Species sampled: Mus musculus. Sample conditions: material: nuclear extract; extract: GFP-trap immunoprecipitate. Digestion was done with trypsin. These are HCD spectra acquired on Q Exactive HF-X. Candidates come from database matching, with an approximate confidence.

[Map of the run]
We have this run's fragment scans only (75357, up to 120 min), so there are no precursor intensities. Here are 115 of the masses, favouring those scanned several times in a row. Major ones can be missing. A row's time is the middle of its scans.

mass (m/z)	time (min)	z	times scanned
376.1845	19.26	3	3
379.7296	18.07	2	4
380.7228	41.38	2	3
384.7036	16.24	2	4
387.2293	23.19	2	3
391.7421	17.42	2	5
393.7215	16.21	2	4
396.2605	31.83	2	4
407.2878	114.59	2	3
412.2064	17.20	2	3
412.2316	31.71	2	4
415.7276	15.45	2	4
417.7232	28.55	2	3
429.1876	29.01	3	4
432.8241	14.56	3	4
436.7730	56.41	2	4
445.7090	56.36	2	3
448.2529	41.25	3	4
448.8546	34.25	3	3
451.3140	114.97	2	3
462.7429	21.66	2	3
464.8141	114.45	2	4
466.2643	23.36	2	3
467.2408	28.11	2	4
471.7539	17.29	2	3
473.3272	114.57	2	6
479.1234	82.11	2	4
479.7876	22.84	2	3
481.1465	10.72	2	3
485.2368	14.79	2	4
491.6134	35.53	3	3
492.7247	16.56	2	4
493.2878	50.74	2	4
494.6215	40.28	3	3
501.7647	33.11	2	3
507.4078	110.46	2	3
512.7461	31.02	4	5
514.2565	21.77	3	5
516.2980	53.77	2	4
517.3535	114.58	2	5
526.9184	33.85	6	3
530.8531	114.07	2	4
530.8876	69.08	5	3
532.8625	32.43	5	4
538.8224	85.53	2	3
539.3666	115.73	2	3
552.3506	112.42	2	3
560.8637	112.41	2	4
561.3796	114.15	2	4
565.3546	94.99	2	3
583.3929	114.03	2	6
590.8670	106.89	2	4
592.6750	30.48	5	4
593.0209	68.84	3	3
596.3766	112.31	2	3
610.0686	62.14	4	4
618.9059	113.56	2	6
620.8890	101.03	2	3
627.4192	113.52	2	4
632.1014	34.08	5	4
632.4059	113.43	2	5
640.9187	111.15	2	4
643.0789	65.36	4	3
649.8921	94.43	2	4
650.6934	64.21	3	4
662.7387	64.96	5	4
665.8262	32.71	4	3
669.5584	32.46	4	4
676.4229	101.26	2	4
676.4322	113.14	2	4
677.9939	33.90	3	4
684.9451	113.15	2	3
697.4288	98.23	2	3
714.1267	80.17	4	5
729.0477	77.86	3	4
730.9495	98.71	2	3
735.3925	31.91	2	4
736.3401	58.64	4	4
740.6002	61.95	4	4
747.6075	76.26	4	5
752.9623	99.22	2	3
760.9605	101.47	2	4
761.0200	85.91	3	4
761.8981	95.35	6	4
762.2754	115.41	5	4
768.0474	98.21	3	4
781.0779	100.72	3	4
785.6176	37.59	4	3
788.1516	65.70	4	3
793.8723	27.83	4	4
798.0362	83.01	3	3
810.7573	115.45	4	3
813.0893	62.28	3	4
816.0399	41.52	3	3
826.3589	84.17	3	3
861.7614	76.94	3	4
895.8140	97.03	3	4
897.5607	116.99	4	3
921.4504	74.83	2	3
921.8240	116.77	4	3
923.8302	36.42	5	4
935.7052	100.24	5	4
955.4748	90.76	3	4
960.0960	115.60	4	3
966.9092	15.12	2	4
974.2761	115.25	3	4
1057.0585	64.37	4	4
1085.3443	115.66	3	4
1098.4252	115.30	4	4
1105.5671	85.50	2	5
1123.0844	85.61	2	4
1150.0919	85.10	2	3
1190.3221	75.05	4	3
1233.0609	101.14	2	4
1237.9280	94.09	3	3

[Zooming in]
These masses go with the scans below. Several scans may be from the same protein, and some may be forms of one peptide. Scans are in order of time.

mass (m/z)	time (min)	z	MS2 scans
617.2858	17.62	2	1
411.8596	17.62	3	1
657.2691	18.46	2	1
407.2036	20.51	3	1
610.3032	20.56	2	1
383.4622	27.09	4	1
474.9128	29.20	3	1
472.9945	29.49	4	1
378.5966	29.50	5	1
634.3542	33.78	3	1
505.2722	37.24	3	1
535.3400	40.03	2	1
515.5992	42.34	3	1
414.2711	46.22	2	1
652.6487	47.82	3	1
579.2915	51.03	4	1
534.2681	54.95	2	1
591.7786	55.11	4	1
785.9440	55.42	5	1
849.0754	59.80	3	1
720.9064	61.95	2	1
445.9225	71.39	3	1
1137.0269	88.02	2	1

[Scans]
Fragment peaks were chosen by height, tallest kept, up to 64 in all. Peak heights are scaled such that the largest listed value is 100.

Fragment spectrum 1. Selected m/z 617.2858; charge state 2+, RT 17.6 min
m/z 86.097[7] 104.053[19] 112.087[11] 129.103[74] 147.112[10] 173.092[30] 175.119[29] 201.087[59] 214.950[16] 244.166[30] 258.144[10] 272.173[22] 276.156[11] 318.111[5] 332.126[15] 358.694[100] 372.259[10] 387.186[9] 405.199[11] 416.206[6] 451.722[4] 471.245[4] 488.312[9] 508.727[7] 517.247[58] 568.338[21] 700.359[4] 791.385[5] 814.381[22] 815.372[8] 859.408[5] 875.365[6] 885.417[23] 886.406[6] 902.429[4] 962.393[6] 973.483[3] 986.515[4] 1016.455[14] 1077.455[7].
Likeliest peptide: AEMADSNRSPR
Reliability: 99%
Alternative assignments: -
Ion assignments: y1 at 175.119; y2 at 272.173; y6²⁺ at 358.694; y7²⁺ at 416.206; y8 at 902.429; y8²⁺ at 451.722; y9²⁺ at 517.247; b2 at 201.087; b3 at 332.126; b8 at 875.365; b9 at 962.393; y7-NH3 at 814.381; y8-NH3 at 885.417; y9-NH3 at 1016.455; y9-NH3²⁺ at 508.727; a2 at 173.092; int MAD at 318.111; Imm-M at 104.053; Imm-R-NH3 at 112.087

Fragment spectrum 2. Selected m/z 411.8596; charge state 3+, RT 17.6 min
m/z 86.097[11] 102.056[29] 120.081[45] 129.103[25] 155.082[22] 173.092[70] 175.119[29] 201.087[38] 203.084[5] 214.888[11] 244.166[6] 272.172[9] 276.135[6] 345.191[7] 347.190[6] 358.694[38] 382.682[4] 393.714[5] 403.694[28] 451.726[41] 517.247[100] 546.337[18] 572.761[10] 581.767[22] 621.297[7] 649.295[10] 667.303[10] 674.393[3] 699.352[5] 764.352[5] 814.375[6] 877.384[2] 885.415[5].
The same neutral mass as scan 1, at another charge and at about the same time. Shared peaks include scan 1's b2, y1, y2, y6²⁺, y8²⁺ and y9²⁺.
Likeliest peptide: AEMADSNRSPR
Reliability: 99%
Alternative assignments: -
Ion assignments: y1 at 175.119; y2 at 272.172; y6²⁺ at 358.694; y8²⁺ at 451.726; y9²⁺ at 517.247; y10²⁺ at 581.767; b2 at 201.087; y6-NH3 at 699.352; y7-NH3 at 814.375; y8-NH3 at 885.415; y10-H2O²⁺ at 572.761; a2 at 173.092; int MA at 203.084; Imm-E at 102.056

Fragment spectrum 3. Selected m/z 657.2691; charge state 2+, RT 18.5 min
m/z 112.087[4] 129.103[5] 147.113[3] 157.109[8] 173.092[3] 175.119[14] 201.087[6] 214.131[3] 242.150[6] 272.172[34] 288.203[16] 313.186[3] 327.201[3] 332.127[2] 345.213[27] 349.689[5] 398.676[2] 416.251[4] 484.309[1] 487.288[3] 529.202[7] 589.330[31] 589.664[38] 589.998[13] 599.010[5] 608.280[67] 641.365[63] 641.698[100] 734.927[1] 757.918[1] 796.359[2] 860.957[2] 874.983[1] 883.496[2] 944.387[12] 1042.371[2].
Compared with scan 1, the neutral mass is about 79.97 Da heavier. Recurring here: scan 1's b2, b3, y1 and y2. Shifted by that mass, divided by the ion's charge: that scan's b9 to 1042.371, y6²⁺ to 398.676.
Likeliest peptide: AEMADSNRS[Phospho]PR
Reliability: 75%
Alternative assignments: AEMADS[Phospho]NRSPR - 25%
Same sequence; the site is what is uncertain.
Ion assignments for the first candidate: y1 at 175.119; y2 at 272.172; y6²⁺ at 398.676; b2 at 201.087; b3 at 332.127; b9 at 1042.371; y1-H2O at 157.109; y6-H3PO4²⁺ at 349.689; b9-H3PO4 at 944.387; a2 at 173.092; p-H3PO4²⁺ at 608.280; Imm-R-NH3 at 112.087

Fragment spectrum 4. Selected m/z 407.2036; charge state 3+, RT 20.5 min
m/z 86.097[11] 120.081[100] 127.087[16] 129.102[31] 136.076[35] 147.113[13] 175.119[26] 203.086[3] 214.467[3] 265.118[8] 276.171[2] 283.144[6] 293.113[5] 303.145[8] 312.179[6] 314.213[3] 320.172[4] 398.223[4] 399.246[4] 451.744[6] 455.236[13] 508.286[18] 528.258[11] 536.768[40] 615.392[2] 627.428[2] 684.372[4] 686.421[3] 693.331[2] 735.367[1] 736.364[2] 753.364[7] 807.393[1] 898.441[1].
Likeliest peptide: FYRPENTHR
Reliability: 99%
Alternative assignments: -
Ion assignments: y1 at 175.119; y2 at 312.179; y6 at 753.364; y7²⁺ at 455.236; y8²⁺ at 536.768; b5 at 693.331; y8-NH3²⁺ at 528.258; a2 at 283.144; int YR at 320.172; Imm-F at 120.081; Imm-Y at 136.076

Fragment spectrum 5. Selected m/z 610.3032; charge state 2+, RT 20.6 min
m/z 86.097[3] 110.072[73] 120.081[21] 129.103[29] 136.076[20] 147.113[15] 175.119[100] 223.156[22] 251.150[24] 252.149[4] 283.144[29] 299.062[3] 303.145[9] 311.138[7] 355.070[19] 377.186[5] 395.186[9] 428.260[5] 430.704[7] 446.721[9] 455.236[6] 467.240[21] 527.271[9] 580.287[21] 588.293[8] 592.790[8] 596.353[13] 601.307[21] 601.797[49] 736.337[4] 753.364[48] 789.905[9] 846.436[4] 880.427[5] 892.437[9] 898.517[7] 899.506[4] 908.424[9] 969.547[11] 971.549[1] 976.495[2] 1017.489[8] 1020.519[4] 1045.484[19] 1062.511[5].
Same neutral mass as scan 4, in a different charge state and at about the same time. Shared peaks include that scan's y1, y6 and y7²⁺.
Likeliest peptide: FYRPENTHR
Reliability: 98%
Alternative assignments: -
Ion assignments: y1 at 175.119; y4 at 527.271; y6 at 753.364; y6²⁺ at 377.186; y7²⁺ at 455.236; b2 at 311.138; b3 at 467.240; b7 at 908.424; b8 at 1045.484; y6-NH3 at 736.337; y7-NH3 at 892.437; y7-NH3²⁺ at 446.721; b6-H2O²⁺ at 395.186; a2 at 283.144; a7 at 880.427; a8 at 1017.489; Imm-H at 110.072; Imm-F at 120.081; Imm-Y at 136.076

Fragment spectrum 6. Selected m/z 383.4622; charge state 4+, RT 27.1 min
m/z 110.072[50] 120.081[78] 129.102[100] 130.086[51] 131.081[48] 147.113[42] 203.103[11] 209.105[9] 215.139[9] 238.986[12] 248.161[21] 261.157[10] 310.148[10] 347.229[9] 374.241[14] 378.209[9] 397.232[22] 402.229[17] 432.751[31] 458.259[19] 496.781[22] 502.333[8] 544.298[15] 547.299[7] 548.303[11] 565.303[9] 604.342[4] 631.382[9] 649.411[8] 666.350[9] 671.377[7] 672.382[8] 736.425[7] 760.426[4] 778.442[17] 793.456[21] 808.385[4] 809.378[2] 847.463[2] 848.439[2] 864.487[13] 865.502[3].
Likeliest peptide: QTTITAHFTKGPTK
Reliability: 99%
Alternative assignments: -
Ion assignments: y1 at 147.113; y2 at 248.161; y4 at 402.229; y6 at 631.382; y7 at 778.442; y8²⁺ at 458.259; y10²⁺ at 544.298; b10²⁺ at 565.303; y1-H2O at 129.102; y1-NH3 at 130.086; y7-H2O at 760.426; int TT at 203.103; int AH at 209.105; int TI at 215.139; int TAH at 310.148; Imm-H at 110.072; Imm-F at 120.081

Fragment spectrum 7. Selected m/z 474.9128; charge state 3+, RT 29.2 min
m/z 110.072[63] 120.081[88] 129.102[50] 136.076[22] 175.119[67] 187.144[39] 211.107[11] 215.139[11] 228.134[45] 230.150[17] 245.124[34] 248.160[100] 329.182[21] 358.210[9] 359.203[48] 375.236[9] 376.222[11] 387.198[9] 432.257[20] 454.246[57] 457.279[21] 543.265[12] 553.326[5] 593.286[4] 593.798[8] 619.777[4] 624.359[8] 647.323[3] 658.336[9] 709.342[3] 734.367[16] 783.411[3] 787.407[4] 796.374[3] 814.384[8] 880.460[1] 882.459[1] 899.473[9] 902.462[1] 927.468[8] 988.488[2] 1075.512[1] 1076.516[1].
Likeliest peptide: RWEAPSSLHPSR
Reliability: 99%
Alternative assignments: -
Ion assignments: y1 at 175.119; y3 at 359.203; y7 at 783.411; y8 at 880.460; b4 at 543.265; b7 at 814.384; b8 at 927.468; y2-NH3 at 245.124; b6-H2O at 709.342; b7-H2O at 796.374; a8 at 899.473; Imm-H at 110.072

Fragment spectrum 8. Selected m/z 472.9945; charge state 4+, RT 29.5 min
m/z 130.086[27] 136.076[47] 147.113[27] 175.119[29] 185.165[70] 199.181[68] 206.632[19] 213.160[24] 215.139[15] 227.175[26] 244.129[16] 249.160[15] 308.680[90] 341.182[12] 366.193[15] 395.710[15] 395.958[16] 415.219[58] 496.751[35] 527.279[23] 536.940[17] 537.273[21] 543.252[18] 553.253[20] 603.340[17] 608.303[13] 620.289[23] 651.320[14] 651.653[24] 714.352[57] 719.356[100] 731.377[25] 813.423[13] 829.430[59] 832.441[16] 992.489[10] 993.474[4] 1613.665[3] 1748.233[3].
Likeliest peptide: KDPVNETLYPEHYRK
Reliability: 90%
Alternative assignments: -
Ion assignments: y1 at 147.113; y4 at 603.340; y6 at 829.430; y6²⁺ at 415.219; y7 at 992.489; y7²⁺ at 496.751; b2 at 244.129; b3 at 341.182; y1-NH3 at 130.086; Imm-Y at 136.076

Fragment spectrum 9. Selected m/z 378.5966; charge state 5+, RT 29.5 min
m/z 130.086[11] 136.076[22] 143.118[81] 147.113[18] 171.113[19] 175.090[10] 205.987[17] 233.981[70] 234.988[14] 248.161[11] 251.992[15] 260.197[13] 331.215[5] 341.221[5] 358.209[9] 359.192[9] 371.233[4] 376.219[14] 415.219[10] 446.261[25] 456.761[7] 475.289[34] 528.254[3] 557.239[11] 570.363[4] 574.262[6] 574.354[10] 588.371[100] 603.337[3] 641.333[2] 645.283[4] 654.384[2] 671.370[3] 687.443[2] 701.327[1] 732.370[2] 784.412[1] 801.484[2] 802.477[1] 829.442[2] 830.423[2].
Same neutral mass as scan 8, in a different charge state and at about the same time. Recurring here: that scan's y1, y4 and y6²⁺.
Likeliest peptide: KDPVNETLYPEHYRK
Reliability: 90%
Alternative assignments: -
Ion assignments: y1 at 147.113; y4 at 603.337; y6²⁺ at 415.219; y1-NH3 at 130.086; Imm-Y at 136.076

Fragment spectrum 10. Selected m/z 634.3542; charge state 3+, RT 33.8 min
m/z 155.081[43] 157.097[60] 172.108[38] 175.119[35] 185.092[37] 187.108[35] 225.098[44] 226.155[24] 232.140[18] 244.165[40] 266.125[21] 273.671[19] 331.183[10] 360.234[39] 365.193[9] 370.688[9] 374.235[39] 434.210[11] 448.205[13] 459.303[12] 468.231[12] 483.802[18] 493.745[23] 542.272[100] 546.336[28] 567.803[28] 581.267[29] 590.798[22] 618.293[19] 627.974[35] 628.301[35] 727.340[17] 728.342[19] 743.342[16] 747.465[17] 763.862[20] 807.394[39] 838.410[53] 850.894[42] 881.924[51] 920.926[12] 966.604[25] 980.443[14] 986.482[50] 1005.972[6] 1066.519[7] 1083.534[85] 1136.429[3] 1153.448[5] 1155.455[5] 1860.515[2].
Likeliest peptide: HQVSEPKEPEAAIKLPK
Reliability: 90%
Alternative assignments: -
Ion assignments: y2 at 244.165; y9 at 966.604; y9²⁺ at 483.802; b2 at 266.125; b3 at 365.193; b5 at 581.267; b8²⁺ at 468.231; y2-H2O at 226.155; b4-H2O at 434.210

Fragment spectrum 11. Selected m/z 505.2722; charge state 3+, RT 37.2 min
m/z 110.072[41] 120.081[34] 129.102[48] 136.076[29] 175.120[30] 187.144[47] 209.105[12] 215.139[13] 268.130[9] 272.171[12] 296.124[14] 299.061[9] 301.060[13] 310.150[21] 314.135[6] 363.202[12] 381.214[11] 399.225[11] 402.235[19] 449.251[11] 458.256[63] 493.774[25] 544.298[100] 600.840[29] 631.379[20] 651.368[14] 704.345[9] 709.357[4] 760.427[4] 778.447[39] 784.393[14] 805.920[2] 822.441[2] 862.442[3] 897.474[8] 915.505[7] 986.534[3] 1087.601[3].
Against scan 6, this peptide measures about 17.02 Da lighter. Recurring here: scan 6's y4, y6, y7, y8²⁺ and y10²⁺.
Likeliest peptide: [Gln->pyro-Glu]-QTTITAHFTKGPTK
Reliability: 99%
Alternative assignments: -
Ion assignments: y4 at 402.235; y6 at 631.379; y7 at 778.447; y8 at 915.505; y8²⁺ at 458.256; y9 at 986.534; y9²⁺ at 493.774; y10²⁺ at 544.298; y11²⁺ at 600.840; y12²⁺ at 651.368; b3 at 314.135; y1-H2O at 129.102; y7-NH3²⁺ at 381.214; y8-H2O²⁺ at 449.251; b3-H2O at 296.124; int TI-CO at 187.144; int AH at 209.105; int TI at 215.139; int TAH at 310.150; Imm-H at 110.072; Imm-F at 120.081

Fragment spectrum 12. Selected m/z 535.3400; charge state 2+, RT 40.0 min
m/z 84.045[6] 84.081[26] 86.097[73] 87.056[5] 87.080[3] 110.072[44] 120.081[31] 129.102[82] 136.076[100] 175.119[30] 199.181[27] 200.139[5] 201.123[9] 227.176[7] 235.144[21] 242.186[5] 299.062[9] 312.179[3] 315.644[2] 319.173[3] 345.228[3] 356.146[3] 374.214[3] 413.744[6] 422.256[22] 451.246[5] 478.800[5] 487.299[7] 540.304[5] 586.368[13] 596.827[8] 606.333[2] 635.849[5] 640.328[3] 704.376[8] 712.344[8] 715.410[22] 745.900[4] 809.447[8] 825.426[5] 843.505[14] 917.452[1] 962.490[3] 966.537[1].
Likeliest peptide: LLKEVLQAR
Reliability: 99%
Alternative assignments: -
Ion assignments: y1 at 175.119; y3 at 374.214; y4 at 487.299; y5 at 586.368; y6 at 715.410; y7 at 843.505; y7²⁺ at 422.256; y8²⁺ at 478.800; b2 at 227.176; y7-NH3²⁺ at 413.744; a2 at 199.181; Imm-E-H2O at 84.045; Imm-K-NH3 at 84.081; Imm-L/I at 86.097

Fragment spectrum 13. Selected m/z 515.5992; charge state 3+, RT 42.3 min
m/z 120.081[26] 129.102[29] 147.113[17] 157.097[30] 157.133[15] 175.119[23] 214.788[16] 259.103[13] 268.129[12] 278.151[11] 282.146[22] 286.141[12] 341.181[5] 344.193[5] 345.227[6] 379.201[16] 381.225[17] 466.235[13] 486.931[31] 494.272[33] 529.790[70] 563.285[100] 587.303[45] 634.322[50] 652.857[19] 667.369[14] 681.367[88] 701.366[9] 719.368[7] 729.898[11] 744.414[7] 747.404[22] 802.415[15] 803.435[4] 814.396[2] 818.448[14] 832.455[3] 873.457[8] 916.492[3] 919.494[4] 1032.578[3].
Likeliest peptide: GSNLDAPEPYRIGR
Reliability: 99%
Alternative assignments: -
Ion assignments: y1 at 175.119; y3 at 345.227; y6²⁺ at 381.225; y8²⁺ at 494.272; y9²⁺ at 529.790; y10²⁺ at 587.303; b3 at 259.103; y6-NH3 at 744.414; y7-NH3 at 873.457

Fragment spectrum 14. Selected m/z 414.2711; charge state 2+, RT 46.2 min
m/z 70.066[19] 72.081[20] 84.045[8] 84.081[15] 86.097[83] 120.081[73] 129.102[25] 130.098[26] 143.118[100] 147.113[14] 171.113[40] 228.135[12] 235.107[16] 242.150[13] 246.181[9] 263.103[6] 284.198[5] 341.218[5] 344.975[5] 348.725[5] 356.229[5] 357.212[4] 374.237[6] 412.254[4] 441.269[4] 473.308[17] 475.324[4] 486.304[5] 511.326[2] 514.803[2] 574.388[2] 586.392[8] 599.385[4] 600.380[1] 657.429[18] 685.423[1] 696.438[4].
Likeliest peptide: GLALVQVK
Reliability: 99%
Alternative assignments: -
Ion assignments: y1 at 147.113; y2 at 246.181; y3 at 374.237; y4 at 473.308; y5 at 586.392; y6 at 657.429; b2 at 171.113; b3 at 242.150; y1-H2O at 129.102; y3-H2O at 356.229; y3-NH3 at 357.212; a2 at 143.118; int VQ at 228.135; int ALV at 284.198; int LVQ at 341.218; int ALVQ at 412.254; Imm-V at 72.081; Imm-Q-NH3 at 84.045; Imm-K-NH3 at 84.081; Imm-L/I at 86.097

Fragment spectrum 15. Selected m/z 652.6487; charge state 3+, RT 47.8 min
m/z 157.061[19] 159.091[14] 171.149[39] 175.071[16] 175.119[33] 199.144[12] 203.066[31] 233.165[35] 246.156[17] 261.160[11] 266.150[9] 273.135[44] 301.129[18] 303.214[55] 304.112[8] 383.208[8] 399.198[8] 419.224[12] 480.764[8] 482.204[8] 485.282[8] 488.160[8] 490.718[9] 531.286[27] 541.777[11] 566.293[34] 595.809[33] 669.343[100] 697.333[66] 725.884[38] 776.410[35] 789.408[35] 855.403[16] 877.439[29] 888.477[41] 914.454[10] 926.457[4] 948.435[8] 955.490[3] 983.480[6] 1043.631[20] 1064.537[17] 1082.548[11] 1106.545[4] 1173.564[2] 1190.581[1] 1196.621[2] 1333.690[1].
Likeliest peptide: SDSDTLFETSPSSVATRR
Reliability: 90%
Alternative assignments: -
Ion assignments: y1 at 175.119; y9²⁺ at 480.764; y10²⁺ at 531.286; y11²⁺ at 595.809; y12²⁺ at 669.343; y13²⁺ at 725.884; y14²⁺ at 776.410; y16²⁺ at 877.439; b2 at 203.066; b5-H2O at 488.160; a2 at 175.071; int SDT at 304.112

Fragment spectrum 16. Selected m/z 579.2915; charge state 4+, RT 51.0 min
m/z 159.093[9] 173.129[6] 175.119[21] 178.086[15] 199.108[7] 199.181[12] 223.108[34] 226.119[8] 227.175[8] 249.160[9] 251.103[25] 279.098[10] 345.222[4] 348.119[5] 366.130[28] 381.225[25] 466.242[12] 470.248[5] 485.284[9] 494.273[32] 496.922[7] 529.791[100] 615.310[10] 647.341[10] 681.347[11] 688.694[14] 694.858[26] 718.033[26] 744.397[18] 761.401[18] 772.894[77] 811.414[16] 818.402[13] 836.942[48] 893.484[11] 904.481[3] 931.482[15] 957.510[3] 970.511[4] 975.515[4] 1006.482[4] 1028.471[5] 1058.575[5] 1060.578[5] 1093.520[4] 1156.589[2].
Relative to scan 13, the neutral mass is about 769.36 Da heavier. The peaks in common include that scan's y1, y3, y6²⁺, y8²⁺ and y9²⁺. Shifted by that mass: that scan's b3 to 1028.471 (b9 here).
Likeliest peptide: YSDYIKGSNLDAPEPYRIGR
Reliability: 99%
Alternative assignments: -
Ion assignments: y1 at 175.119; y3 at 345.222; y6²⁺ at 381.225; y8²⁺ at 494.273; y9 at 1058.575; y9²⁺ at 529.791; y14²⁺ at 772.894; y15²⁺ at 836.942; y16²⁺ at 893.484; y18³⁺ at 688.694; b2 at 251.103; b3 at 366.130; b9 at 1028.471; y8-NH3 at 970.511; b3-H2O at 348.119; a2 at 223.108; int DY at 279.098

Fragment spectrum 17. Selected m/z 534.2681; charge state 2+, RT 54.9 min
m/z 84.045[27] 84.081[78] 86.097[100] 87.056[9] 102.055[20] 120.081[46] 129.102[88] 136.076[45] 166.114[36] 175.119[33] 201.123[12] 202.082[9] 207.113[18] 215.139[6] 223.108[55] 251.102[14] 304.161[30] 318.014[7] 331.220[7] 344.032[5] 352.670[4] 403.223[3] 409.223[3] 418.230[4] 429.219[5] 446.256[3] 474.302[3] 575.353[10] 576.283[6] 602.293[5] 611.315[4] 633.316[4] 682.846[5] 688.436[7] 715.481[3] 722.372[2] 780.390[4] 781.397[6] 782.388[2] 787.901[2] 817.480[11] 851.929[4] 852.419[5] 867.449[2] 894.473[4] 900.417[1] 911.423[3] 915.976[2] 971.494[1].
Likeliest peptide: unassigned

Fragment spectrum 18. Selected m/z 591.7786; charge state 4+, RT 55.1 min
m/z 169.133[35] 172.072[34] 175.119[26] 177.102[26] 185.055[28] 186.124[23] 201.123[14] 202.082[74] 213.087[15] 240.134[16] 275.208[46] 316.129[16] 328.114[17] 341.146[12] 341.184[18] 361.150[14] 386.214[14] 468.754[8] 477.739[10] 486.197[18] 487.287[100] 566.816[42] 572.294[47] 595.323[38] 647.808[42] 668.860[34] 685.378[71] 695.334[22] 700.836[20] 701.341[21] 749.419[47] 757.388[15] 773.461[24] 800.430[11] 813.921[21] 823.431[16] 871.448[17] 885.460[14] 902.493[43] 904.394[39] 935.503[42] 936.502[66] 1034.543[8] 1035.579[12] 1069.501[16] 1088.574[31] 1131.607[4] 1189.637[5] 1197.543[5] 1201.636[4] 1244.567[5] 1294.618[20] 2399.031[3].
Likeliest peptide: GNLSGKPDDWPQDMKEYVER
Reliability: 90%
Alternative assignments: -
Ion assignments: y1 at 175.119; y5 at 695.334; y6 at 823.431; y7²⁺ at 477.739; y8 at 1069.501; y10 at 1294.618; y10²⁺ at 647.808; y14²⁺ at 904.394; b2 at 172.072
Apparently also in the isolation window: RQTWLWEEDRILK, 3+, precursor 591.65. Ions: b3 at 386.214; b4 at 572.294; b5 at 685.378; y7 at 902.493; y8 at 1088.574; b9 at 1244.567

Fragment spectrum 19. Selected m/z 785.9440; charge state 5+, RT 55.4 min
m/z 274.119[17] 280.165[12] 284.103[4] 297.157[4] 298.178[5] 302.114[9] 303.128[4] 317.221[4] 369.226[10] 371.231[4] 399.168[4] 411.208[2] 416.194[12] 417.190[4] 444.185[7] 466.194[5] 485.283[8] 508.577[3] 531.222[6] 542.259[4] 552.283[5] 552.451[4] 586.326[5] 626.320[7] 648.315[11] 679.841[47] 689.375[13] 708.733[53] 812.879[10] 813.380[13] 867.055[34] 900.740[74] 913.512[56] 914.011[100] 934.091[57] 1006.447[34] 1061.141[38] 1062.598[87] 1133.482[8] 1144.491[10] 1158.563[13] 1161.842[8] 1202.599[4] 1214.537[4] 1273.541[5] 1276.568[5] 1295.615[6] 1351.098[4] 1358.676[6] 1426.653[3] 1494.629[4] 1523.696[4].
Likeliest peptide: AADWSSQYSMVTGNSRENGMETPMHENPEWEKAR
Reliability: 90%
Alternative assignments: -
Ion assignments: y5 at 689.375; y9 at 1158.563; y10 at 1295.615; y10²⁺ at 648.315; y11 at 1426.653; y12 at 1523.696; y12³⁺ at 508.577; y13²⁺ at 812.879; y13³⁺ at 542.259; y20²⁺ at 1214.537; y22³⁺ at 867.055; y23³⁺ at 900.740; y26³⁺ at 1006.447; b4 at 444.185; b5 at 531.222; y4-H2O at 485.283; a4 at 416.194; int SSQY at 466.194; y13²⁺ M+1 at 813.380

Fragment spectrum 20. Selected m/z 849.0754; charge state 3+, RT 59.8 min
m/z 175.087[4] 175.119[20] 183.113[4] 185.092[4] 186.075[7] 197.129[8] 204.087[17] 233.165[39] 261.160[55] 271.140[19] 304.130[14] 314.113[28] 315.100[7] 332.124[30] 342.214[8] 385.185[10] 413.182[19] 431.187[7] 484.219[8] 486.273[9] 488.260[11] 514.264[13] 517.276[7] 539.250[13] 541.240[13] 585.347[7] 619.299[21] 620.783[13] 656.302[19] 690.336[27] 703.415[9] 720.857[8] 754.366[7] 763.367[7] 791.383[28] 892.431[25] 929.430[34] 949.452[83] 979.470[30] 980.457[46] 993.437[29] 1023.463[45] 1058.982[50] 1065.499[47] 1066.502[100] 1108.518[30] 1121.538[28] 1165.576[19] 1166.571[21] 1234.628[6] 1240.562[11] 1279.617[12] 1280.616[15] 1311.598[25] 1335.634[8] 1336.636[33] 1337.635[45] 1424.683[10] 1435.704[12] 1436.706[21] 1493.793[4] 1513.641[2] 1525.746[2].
Likeliest peptide: unassigned

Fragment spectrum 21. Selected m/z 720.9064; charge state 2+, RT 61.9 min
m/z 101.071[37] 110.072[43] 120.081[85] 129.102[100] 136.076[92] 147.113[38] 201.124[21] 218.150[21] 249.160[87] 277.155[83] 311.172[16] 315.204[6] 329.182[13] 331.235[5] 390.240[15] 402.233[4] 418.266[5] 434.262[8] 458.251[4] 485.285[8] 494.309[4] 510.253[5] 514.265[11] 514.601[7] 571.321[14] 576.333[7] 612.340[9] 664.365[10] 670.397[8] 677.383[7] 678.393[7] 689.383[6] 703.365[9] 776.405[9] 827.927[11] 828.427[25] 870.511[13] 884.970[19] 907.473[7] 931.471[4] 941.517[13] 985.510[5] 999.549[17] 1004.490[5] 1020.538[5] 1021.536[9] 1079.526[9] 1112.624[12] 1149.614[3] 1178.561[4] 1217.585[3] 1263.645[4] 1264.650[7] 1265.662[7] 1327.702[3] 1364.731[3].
Likeliest peptide: ISQLESLVHSLSK
Reliability: 99%
Alternative assignments: -
Ion assignments: y1 at 147.113; y4 at 434.262; y5 at 571.321; y8 at 870.511; y9 at 999.549; y10 at 1112.624; y12²⁺ at 664.365; b2 at 201.124; b3 at 329.182; y1-H2O at 129.102; y11-NH3²⁺ at 612.340; b3-H2O at 311.172; Imm-Q at 101.071; Imm-H at 110.072
Apparently also in the isolation window: IYIIGSFVDKNTQTGTSLAK, 3+, precursor 719.39. Ions: y2 at 218.150; b2 at 277.155; y3 at 331.235; b3 at 390.240; y4 at 418.266; y6 at 576.333; y7 at 677.383; y10 at 1020.538

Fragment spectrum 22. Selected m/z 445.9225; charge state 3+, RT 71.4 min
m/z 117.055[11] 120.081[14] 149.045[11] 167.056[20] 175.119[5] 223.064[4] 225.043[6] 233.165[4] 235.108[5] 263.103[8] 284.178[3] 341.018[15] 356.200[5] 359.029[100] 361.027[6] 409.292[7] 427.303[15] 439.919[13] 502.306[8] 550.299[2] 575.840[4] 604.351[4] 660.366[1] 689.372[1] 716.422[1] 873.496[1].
Likeliest peptide: QGFIALRDLFR
Reliability: 99%
Alternative assignments: -
Ion assignments: y1 at 175.119; y4 at 550.299; y8²⁺ at 502.306; y9²⁺ at 575.840; y10²⁺ at 604.351; y5-NH3 at 689.372; y7-NH3 at 873.496; p-H2O³⁺ at 439.919; Imm-F at 120.081

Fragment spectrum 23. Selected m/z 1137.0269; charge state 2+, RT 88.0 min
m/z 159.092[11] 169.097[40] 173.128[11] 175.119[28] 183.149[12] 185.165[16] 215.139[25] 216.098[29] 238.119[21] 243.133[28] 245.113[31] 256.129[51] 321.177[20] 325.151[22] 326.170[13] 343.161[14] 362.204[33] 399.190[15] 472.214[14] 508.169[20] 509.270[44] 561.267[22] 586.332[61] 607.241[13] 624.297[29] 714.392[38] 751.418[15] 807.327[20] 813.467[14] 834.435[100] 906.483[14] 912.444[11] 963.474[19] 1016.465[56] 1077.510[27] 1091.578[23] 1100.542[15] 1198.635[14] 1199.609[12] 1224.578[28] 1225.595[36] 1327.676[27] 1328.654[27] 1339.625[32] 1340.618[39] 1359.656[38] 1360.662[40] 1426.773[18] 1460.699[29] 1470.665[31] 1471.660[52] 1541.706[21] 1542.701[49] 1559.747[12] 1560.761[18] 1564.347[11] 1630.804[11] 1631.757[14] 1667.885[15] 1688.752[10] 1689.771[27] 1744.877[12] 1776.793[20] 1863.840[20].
Likeliest peptide: LEPASSFAMDFNEPLDFSQK
Reliability: 99%
Alternative assignments: -
Ion assignments: y3 at 362.204; y4 at 509.270; y5 at 624.297; y7 at 834.435; y8 at 963.474; y9 at 1077.510; y10 at 1224.578; y11 at 1339.625; y12 at 1470.665; y13 at 1541.706; y14 at 1688.752; b2 at 243.133; b15-H2O at 1631.757; a2 at 215.139; int PAS-H2O at 238.119; int PAS at 256.129; int PLD at 326.170; int PASS at 343.161; int PASSFA at 561.267; y11 M+1 at 1340.618; y12 M+1 at 1471.660

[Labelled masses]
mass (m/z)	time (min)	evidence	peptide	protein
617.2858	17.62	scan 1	AEMADSNRSPR	Dnmt1
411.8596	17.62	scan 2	AEMADSNRSPR	Dnmt1
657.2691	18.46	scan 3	AEMADSNRS[Phospho]PR (site uncertain)	Dnmt1
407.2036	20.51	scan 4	FYRPENTHR	Dnmt1
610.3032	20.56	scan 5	FYRPENTHR	Dnmt1
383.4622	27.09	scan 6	QTTITAHFTKGPTK	Dnmt1
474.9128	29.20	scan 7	RWEAPSSLHPSR	Leng8
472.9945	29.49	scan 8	KDPVNETLYPEHYRK	Dnmt1
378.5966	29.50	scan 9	KDPVNETLYPEHYRK	Dnmt1
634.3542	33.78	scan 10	HQVSEPKEPEAAIKLPK	Dnmt1
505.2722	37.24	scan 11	[Gln->pyro-Glu]-QTTITAHFTKGPTK	Dnmt1
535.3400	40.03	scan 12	LLKEVLQAR	Leng8
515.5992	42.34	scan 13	GSNLDAPEPYRIGR	Dnmt1
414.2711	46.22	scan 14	GLALVQVK	Rreb1
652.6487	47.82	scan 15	SDSDTLFETSPSSVATRR	a variant or close relative of Dnmt1
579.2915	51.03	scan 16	YSDYIKGSNLDAPEPYRIGR	Dnmt1
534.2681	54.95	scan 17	unknown	-
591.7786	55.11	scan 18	GNLSGKPDDWPQDMKEYVER	Leng8
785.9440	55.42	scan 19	AADWSSQYSMVTGNSRENGMETPMHENPEWEKAR	Leng8
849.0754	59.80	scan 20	unknown	-
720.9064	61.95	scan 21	ISQLESLVHSLSK	Mdn1
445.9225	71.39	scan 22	QGFIALRDLFR	Mdn1
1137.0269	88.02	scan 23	LEPASSFAMDFNEPLDFSQK	Rreb1

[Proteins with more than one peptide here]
- Scans 1, 2, 3, 4, 5, 6, 8, 9, 10, 11, 13, 15 and 16: 8 peptides of DNA (cytosine-5)-methyltransferase 1 (Dnmt1, P13864) or of its close relatives.
- Scans 7, 12, 18 and 19: 4 peptides of Leukocyte receptor cluster member 8 homolog (Leng8, Q8CBY3). These scans cover residues 10-43, 281-300, 317-325 and 357-368 of its 785 residues.
- Scans 14 and 23: 2 peptides of Ras-responsive element-binding protein 1 (Rreb1, Q3UH06). These scans cover residues 884-911 of its 1700 residues.
- Scans 21 and 22: 2 peptides of Midasin (Mdn1, A2ANY6). These scans cover residues 1263-1273 and 3292-3304 of its 5589 residues.